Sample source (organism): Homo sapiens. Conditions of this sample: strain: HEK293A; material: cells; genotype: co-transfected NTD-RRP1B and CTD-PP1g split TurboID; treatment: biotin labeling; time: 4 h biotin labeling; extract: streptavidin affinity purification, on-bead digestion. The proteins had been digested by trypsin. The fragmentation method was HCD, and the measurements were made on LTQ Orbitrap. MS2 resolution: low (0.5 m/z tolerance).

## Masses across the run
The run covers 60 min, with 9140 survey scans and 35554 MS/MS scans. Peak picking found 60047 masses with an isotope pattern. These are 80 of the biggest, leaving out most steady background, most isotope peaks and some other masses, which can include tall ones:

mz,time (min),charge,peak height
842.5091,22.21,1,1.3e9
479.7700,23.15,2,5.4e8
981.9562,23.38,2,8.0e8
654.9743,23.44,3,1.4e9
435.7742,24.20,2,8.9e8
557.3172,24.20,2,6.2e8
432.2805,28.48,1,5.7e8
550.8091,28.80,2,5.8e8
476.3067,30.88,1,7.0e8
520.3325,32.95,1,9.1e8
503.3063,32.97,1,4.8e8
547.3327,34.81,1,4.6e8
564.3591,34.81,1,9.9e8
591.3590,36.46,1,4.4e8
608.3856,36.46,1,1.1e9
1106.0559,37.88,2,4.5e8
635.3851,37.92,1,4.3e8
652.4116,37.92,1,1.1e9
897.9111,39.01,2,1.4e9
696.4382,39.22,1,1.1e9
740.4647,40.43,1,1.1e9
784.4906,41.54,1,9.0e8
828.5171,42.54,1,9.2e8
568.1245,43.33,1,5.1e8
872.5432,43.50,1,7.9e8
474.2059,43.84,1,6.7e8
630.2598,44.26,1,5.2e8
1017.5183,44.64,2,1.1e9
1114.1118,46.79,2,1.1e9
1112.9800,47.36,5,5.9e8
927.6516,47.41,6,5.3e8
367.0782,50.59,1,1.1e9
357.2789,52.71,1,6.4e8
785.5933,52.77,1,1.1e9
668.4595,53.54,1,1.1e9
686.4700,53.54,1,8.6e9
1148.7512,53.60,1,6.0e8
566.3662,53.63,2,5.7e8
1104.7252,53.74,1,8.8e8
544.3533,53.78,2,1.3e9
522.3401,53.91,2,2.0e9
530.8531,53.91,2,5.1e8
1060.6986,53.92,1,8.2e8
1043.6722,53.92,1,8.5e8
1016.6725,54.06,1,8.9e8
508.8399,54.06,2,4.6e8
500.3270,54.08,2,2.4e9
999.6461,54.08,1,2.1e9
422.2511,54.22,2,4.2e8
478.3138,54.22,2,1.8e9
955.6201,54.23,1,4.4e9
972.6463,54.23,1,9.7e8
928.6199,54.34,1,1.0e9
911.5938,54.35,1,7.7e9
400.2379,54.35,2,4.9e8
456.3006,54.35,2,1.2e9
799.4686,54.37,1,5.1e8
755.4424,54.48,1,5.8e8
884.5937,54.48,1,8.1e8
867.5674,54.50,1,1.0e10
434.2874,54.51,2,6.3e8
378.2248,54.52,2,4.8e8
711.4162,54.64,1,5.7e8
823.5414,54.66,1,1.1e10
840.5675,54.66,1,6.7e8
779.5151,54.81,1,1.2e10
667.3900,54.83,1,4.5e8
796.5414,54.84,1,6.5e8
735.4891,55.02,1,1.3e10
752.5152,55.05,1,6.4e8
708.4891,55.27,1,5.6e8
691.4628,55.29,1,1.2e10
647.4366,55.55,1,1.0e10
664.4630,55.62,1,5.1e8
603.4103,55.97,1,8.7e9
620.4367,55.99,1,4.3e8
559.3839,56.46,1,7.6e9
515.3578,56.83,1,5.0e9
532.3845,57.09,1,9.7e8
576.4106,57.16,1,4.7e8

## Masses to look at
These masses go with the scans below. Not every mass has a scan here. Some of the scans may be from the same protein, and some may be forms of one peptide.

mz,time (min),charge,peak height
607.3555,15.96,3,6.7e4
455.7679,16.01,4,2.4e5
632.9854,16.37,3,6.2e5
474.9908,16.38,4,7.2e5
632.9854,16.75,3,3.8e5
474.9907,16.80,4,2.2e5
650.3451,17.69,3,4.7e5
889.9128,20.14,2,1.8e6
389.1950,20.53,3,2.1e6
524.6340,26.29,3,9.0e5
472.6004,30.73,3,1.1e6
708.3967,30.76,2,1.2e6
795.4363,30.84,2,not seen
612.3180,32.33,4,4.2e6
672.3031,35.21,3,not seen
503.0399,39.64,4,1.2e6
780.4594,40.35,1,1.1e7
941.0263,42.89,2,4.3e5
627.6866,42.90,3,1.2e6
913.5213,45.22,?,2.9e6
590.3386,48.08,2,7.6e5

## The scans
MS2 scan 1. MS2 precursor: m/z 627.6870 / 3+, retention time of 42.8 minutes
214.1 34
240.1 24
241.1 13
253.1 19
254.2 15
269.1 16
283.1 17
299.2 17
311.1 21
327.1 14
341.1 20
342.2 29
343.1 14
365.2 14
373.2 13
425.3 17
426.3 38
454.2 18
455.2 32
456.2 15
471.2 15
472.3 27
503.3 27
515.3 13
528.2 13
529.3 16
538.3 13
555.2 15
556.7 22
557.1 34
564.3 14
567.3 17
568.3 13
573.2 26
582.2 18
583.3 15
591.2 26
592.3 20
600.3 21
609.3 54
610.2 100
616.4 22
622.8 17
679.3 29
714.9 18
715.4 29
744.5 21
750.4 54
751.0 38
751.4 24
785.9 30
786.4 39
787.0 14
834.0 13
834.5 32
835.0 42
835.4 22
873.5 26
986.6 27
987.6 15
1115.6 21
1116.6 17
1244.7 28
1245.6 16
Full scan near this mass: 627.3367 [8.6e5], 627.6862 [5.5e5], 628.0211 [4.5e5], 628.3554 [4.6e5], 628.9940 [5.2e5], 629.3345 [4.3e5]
Rank 1: VNPAAALEELEKIEKAR (0.99)
What each peak is: b2 = 214.1, a3 = 283.1, b3 = 311.1, b4-17 = 365.2, a5 = 425.3, y4 = 503.3, y15^3 = 557.1, y5 = 616.4, y10^2 = 622.8, y11^2 = 679.3, y12^2 = 715.4, y6 = 744.5, y13^2 = 750.4, y14^2 = 786.4, y15^2 = 835.0, y7 = 873.5, y8 = 986.6, y8 13C = 987.6, y9 = 1115.6, y9 13C = 1116.6, y10 = 1244.7, y10 13C = 1245.6

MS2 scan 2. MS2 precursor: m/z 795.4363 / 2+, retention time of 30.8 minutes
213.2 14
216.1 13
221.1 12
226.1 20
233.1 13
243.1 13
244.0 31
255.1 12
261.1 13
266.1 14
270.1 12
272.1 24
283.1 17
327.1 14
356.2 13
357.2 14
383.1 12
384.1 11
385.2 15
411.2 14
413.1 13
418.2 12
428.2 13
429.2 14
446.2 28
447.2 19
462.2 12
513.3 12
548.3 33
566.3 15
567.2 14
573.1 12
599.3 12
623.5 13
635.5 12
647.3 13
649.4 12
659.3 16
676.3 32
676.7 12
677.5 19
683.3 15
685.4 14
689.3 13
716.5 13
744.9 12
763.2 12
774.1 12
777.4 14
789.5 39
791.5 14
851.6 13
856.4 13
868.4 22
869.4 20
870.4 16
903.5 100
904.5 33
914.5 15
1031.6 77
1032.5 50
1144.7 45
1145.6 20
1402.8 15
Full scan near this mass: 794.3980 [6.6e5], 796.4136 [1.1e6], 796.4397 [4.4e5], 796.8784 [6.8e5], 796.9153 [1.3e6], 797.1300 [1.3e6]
Rank 1: TTNEIKNLQYLPR (0.99)
What each peak is: y2-17 = 255.1, y2 = 272.1, y3 = 385.2, a4 = 418.2, b4-18 = 428.2, b4-17 = 429.2, b4 = 446.2, y4 = 548.3, y9^2 = 573.1, y5 = 676.3, y12^2 = 744.9, y6 = 789.5, y7 = 903.5, y7 13C = 904.5, b8 = 914.5, y8 = 1031.6, y8 13C = 1032.5, y9 = 1144.7, y9 13C = 1145.6

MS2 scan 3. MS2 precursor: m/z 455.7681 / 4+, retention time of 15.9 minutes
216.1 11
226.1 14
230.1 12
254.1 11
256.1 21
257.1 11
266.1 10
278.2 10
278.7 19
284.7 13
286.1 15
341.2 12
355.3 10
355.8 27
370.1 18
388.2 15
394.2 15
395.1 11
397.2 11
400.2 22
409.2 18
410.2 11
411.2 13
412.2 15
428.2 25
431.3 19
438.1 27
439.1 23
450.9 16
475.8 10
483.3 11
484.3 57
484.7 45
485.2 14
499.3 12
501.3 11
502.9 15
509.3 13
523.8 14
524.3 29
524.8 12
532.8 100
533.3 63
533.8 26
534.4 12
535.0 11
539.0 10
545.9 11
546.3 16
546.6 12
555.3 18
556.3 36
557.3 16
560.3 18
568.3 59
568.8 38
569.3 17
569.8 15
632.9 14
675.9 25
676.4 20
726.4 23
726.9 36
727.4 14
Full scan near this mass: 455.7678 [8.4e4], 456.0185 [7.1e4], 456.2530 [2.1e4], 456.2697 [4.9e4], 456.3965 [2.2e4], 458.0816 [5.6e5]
Rank 1: ALAITSKAPPAKDGAPRR (0.99)
What each peak is: b3 = 256.1, y3 = 428.2, y9^2 = 484.3, y4 = 499.3, y10^2 = 532.8, y5 = 556.3, y11^2 = 568.3, b13^2 or y12^2 = 632.9, y13^2 = 675.9, y14^2 = 726.9

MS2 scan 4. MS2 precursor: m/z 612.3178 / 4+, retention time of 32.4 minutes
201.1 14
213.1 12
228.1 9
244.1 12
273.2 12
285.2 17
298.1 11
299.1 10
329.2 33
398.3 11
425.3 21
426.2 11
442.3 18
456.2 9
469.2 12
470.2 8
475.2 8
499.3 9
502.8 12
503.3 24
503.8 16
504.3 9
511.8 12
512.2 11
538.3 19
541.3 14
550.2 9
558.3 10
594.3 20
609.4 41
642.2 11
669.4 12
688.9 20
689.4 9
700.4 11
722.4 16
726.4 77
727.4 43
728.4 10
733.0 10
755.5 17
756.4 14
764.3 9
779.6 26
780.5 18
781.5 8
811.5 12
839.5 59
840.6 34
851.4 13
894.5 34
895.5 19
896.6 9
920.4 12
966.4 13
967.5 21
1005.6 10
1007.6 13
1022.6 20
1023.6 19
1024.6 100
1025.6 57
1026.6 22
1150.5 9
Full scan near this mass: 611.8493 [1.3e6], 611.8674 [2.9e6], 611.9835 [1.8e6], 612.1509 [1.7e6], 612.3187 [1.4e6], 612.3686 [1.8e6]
Rank 1: GKSVPHYAAIEPDGNGLMIVSYK (0.70)
What each peak is: b3 = 273.2, b5 = 469.2, y5 = 609.4, y6-18 = 722.4, y16^2 = 839.5, b9-17 = 894.5, b9-17 13C = 895.5, b10-17 or y9-17 = 1007.6, y9 or b10 = 1024.6, b22^2 = 1150.5

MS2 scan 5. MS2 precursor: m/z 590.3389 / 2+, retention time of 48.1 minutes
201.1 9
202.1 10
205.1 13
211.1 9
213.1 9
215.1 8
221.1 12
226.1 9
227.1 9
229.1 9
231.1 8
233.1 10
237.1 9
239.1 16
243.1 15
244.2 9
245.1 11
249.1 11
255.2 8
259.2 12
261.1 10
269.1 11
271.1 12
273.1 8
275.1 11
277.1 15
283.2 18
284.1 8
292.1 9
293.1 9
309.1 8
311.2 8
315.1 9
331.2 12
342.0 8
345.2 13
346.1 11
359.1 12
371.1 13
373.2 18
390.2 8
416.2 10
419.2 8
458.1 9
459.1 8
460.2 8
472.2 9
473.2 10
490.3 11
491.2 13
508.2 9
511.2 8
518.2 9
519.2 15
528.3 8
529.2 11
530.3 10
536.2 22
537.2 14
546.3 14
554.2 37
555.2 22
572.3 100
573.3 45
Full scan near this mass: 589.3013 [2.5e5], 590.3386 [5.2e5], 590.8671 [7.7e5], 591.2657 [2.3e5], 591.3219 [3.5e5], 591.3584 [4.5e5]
Rank 1: unassigned

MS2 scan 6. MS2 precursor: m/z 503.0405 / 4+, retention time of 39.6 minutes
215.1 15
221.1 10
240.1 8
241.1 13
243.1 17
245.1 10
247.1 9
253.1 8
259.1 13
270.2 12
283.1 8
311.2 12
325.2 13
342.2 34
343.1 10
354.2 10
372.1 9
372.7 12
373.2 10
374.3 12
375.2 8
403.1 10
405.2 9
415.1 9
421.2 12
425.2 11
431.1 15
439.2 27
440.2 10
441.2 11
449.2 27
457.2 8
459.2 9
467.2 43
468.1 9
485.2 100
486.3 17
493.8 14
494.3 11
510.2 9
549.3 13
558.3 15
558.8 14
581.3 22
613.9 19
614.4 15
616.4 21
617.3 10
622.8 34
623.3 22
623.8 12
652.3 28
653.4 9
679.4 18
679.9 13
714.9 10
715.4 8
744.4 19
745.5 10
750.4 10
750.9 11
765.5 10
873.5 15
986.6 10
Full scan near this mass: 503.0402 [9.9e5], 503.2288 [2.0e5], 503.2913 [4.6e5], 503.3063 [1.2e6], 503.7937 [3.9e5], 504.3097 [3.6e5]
Against scan 1, the neutral mass is about 128.09 Da heavier. Recurring here: scan 1's y5, y6, y7, y8, y10^2, y11^2, y12^2 and y13^2. Shifted by that mass: that scan's b2 to 342.2 (b3 here).
Rank 1: KVNPAAALEELEKIEKAR (0.99)
What each peak is: b3-17 = 325.2, b3 = 342.2, y6^2 or y9^3 = 372.7, y3 = 374.3, b5 = 510.2, y9^2 = 558.3, b6 = 581.3, y5 = 616.4, y5 13C = 617.3, y10^2 = 622.8, b7 = 652.3, b7 13C = 653.4, y11^2 = 679.4, y12^2 = 714.9, y6 = 744.4, y6 13C = 745.5, y13^2 = 750.9, b8 = 765.5, y7 = 873.5, y8 = 986.6

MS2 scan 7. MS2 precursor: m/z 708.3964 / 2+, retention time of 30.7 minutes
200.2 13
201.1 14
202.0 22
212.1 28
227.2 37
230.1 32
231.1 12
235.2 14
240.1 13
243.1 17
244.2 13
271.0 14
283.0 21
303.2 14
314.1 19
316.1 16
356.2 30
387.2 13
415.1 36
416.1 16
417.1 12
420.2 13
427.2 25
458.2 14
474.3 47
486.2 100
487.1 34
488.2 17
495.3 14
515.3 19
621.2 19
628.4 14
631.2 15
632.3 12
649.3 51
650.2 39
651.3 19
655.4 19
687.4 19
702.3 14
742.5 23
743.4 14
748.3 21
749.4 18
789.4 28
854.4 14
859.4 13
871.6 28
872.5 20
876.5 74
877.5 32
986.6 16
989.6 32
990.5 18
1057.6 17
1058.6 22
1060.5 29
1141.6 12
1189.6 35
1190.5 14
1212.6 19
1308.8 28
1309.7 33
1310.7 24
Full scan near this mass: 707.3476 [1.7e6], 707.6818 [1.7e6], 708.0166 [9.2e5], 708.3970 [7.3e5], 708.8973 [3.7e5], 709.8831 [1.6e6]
Rank 1: LLEAISSLDGKNR (0.99)
What each peak is: b2 = 227.2, b3 = 356.2, b4 = 427.2, y4 = 474.3, y9^2 = 495.3, y6 = 702.3, y7 = 789.4, y8-17 = 859.4, y8 = 876.5, y8 13C = 877.5, y9 = 989.6, y9 13C = 990.5, y10 = 1060.5, y11 = 1189.6, y11 13C = 1190.5

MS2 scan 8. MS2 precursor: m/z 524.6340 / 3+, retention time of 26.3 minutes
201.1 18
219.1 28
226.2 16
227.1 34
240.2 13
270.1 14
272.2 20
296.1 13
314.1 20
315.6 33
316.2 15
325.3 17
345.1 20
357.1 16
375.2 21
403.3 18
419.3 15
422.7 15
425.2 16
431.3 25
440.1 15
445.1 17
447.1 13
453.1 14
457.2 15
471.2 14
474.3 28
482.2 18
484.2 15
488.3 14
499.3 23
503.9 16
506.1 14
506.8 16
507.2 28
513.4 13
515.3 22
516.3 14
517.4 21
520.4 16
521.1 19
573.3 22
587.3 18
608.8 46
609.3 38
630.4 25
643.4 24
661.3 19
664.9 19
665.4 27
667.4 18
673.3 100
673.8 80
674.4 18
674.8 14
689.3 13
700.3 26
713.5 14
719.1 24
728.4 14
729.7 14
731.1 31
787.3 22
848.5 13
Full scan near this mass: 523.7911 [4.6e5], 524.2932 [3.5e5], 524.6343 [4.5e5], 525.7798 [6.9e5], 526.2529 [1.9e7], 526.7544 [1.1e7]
Rank 1: LLEAISSLDGKNRR (0.90)
What each peak is: b2 = 227.1, y5^2 = 315.6, y3 = 445.1, y4 or y10^2 = 573.3, y11^2 = 608.8, y5 = 630.4, y12^2 = 673.3

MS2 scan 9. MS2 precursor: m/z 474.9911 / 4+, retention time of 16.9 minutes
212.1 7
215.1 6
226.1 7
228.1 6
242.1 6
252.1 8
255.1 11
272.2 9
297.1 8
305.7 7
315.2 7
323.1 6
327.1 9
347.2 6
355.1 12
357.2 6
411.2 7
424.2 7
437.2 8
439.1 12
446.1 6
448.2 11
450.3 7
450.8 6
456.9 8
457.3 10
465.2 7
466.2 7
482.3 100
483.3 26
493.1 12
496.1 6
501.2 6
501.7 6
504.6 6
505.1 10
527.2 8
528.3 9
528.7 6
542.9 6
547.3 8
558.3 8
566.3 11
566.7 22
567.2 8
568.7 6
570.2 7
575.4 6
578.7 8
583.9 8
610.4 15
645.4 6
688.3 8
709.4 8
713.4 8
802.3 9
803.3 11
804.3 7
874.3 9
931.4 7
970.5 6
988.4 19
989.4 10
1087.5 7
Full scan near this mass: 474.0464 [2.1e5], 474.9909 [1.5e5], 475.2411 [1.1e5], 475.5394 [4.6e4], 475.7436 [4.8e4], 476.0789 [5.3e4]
Rank 1: EAGGASREEN[Deamidated]GEVKPLPR (0.85)
What each peak is: y2-17 = 255.1, y2 = 272.2, b4-18 = 297.1, b4 = 315.2, y8^2 = 448.2, y4-17 = 465.2, y4 = 482.3, y4 13C = 483.3, b10^2 = 501.7, y14^3 = 528.3, y15^3 = 547.3, y16^3 = 566.7, y10^2 = 570.2, y5 = 610.4, y6 = 709.4

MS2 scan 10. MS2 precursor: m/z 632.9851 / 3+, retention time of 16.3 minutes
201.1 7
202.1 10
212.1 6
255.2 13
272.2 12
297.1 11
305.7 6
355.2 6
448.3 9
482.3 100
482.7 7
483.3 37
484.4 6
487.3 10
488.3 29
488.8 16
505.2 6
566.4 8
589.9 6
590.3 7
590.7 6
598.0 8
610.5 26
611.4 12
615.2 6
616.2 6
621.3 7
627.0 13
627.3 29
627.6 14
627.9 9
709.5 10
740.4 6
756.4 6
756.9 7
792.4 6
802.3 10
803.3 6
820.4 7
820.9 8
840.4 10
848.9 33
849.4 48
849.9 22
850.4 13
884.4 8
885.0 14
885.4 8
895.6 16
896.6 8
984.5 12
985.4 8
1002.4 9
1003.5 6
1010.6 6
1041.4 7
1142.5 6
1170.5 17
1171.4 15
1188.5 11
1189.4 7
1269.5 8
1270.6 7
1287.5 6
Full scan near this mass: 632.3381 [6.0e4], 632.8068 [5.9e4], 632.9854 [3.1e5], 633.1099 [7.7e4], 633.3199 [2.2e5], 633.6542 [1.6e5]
The same neutral mass as scan 9, in a different charge state. The peaks in common include scan 9's y2, y4, y5, y6 and y8^2.
Rank 1: EAGGASREEN[Deamidated]GEVKPLPR (0.95)
What each peak is: b2 = 201.1, y2-17 = 255.2, y2 = 272.2, b4-18 = 297.1, y5^2 = 305.7, y6^2 = 355.2, y8^2 = 448.3, y4 = 482.3, y5 = 610.5, y5 13C = 611.4, p-18^3 = 627.3, y6 = 709.5, b8-18 = 740.4, y13^2 = 756.4, y14^2 = 792.4, y15^2 = 820.4, y16^2 = 849.4, y17^2 = 884.4, y8 = 895.6, y8 13C = 896.6, b10-18 = 984.5, b10 = 1002.4, b10 13C = 1003.5, y9 = 1010.6, b11-18 = 1041.4, b12-18 = 1170.5, b12-18 13C = 1171.4, b12 = 1188.5, b12 13C = 1189.4, b13-18 = 1269.5, b13-18 13C = 1270.6, b13 = 1287.5

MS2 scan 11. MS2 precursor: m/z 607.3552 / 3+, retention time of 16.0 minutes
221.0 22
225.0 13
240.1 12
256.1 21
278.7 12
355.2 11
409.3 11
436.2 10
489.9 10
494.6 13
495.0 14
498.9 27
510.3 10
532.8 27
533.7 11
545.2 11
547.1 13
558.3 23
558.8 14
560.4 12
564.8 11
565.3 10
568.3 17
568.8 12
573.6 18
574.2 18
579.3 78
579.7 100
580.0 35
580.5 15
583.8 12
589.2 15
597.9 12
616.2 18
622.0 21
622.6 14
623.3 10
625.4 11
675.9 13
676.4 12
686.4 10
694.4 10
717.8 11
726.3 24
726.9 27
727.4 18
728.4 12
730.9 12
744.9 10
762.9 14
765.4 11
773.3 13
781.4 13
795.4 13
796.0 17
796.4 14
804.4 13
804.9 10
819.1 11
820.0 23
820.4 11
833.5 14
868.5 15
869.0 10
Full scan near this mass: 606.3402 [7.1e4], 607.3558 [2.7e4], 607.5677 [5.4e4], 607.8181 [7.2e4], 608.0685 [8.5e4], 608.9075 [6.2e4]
The same neutral mass as scan 3, in a different charge state and at about the same time. Recurring here: scan 3's b3, y10^2, y11^2 and y13^2.
Rank 1: ALAITSKAPPAKDGAPRR (0.90)
What each peak is: b3 = 256.1, y10^2 = 532.8, y11^2 = 568.3, y13^2 = 675.9, y14^2 = 726.3

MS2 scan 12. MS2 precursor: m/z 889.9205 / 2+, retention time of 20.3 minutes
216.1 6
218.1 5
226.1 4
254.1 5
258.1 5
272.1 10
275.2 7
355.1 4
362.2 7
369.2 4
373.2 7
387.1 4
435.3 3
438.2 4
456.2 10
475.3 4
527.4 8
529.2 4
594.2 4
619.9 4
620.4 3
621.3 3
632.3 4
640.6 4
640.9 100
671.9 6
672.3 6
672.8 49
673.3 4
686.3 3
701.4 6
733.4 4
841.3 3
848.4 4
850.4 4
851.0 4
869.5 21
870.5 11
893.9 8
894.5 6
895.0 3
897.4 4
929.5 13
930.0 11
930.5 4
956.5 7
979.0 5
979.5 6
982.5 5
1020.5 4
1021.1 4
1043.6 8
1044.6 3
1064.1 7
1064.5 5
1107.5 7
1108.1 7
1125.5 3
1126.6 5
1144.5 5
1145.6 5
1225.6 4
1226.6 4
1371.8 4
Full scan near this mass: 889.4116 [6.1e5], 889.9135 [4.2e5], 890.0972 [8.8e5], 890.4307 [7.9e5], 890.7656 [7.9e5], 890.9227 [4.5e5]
Rank 1: unidentified

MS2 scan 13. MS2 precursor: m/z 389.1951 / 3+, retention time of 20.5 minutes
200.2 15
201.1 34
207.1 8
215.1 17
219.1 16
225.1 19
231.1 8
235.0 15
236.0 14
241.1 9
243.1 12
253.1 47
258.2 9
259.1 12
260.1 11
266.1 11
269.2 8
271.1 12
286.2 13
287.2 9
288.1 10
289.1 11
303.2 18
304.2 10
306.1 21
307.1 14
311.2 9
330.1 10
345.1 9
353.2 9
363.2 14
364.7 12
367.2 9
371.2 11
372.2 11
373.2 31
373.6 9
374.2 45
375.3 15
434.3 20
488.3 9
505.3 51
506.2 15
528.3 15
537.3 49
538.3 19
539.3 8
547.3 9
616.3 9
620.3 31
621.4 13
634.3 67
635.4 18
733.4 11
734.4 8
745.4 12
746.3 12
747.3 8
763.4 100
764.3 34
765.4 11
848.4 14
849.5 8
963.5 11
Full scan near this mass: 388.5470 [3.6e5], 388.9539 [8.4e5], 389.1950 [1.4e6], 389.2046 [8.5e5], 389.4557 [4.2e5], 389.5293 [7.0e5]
Rank 1: AMSLEEAKMR (0.99)
What each peak is: y4^2 = 253.1, y2-18 = 288.1, y2-17 = 289.1, y2 = 306.1, y3 = 434.3, y4-17 = 488.3, y4 = 505.3, y4 13C = 506.2, y5 = 634.3, y5 13C = 635.4, y6 = 763.4, y6 13C = 764.3, y8 = 963.5

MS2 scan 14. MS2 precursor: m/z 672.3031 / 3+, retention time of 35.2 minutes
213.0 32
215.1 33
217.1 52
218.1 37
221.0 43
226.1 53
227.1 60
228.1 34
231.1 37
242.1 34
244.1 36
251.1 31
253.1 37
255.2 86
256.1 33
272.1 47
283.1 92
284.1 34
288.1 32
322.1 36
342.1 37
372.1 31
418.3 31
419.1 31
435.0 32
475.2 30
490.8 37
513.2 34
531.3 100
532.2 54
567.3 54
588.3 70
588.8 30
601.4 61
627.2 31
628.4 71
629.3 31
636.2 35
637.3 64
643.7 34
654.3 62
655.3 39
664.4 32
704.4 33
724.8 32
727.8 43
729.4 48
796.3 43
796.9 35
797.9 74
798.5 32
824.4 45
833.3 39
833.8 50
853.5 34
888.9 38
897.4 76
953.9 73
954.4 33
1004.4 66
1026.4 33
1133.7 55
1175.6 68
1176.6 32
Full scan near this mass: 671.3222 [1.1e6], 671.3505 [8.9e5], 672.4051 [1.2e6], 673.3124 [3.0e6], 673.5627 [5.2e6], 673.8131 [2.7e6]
Rank 1: unknown

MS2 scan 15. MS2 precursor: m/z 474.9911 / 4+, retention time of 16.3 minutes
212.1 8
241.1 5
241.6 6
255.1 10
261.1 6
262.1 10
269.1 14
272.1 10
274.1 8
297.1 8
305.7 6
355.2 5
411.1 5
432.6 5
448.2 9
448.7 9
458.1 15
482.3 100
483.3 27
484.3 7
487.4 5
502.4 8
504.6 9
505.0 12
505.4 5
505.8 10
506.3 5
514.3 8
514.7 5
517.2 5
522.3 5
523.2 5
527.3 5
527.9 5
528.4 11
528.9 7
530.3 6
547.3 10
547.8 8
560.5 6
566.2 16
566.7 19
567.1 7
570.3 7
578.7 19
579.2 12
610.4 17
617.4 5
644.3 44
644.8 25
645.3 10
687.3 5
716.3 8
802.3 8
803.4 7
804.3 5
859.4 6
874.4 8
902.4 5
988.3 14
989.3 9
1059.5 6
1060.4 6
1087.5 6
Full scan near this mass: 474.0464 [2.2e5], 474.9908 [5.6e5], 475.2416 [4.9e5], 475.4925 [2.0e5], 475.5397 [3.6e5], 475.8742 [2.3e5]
The same precursor as scan 9. Shared peaks include that scan's y2, y4, y5, y8^2, y10^2, y14^3, y15^3 and y16^3.
Rank 1: EAGGASREEN[Deamidated]GEVKPLPR (0.90)
What each peak is: y2-17 = 255.1, y2 = 272.1, b4-18 = 297.1, y8^2 = 448.2, y4 = 482.3, y4 13C = 483.3, y13^3 = 504.6, y14^3 = 528.4, b11^2 = 530.3, y15^3 = 547.3, y16^3 = 566.7, y10^2 = 570.3, y5 = 610.4, b13^2 = 644.3, b11 = 1059.5

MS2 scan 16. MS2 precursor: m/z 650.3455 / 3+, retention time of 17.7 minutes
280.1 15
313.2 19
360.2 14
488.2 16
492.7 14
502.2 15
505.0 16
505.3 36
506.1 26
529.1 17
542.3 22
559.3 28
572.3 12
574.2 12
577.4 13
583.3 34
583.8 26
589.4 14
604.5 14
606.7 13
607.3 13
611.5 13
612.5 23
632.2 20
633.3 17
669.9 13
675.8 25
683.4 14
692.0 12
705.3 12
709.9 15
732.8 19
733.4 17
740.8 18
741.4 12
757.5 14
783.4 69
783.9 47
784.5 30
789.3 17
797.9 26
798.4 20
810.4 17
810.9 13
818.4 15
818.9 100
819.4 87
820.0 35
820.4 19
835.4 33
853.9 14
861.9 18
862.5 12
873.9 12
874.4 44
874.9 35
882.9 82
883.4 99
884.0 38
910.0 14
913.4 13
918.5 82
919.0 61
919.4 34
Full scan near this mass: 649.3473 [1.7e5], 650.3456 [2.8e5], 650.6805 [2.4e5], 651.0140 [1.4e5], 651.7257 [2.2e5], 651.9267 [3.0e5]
Rank 1: LAQATQERTDLYAKQGR (0.99)
What each peak is: b3 = 313.2, y3 = 360.2, y4 = 488.2, y5-17 = 542.3, y5 = 559.3, y10^2 = 604.5, y12^2 = 732.8, y13^2 = 783.4, y14^2 = 818.9, y7 = 835.4, y15^2 = 883.4, y16^2 = 918.5

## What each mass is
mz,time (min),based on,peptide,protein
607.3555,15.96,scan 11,ALAITSKAPPAKDGAPRR,RTF1
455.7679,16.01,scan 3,ALAITSKAPPAKDGAPRR,RTF1
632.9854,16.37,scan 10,EAGGASREEN[Deamidated]GEVKPLPR,RSBN1L
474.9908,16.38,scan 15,EAGGASREEN[Deamidated]GEVKPLPR,RSBN1L
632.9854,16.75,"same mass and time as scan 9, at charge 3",EAGGASREEN[Deamidated]GEVKPLPR,RSBN1L
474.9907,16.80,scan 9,EAGGASREEN[Deamidated]GEVKPLPR,RSBN1L
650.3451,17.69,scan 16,LAQATQERTDLYAKQGR,SMC3
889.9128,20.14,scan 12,unknown,-
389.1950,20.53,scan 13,AMSLEEAKMR,UTP14A
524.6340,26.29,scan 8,LLEAISSLDGKNRR,UTP14A
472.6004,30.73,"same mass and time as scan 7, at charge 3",LLEAISSLDGKNR,UTP14A
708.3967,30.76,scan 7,LLEAISSLDGKNR,UTP14A
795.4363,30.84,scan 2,TTNEIKNLQYLPR,RSBN1L
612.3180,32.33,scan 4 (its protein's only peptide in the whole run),GKSVPHYAAIEPDGNGLMIVSYK (uncertain),"NUDCD1, if the peptide is right (rests on one peptide)"
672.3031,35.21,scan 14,unknown,-
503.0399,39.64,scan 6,KVNPAAALEELEKIEKAR,UTP14A
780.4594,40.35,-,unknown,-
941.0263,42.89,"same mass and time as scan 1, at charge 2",VNPAAALEELEKIEKAR,UTP14A
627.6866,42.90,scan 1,VNPAAALEELEKIEKAR,UTP14A
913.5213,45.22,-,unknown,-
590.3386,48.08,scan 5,unknown,-

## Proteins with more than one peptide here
- Scans 1, 6, 7, 8 and 13: 5 peptides of U3 small nucleolar RNA-associated protein 14 homolog A (UTP14A, Q9BVJ6). These scans cover residues 46-59, 214-223 and 273-290 of its 771 residues.
- Scans 2, 9, 10 and 15: 2 peptides of Lysine-specific demethylase RSBN1L (RSBN1L, Q6PCB5). These scans cover residues 178-195 and 543-555 of its 846 residues.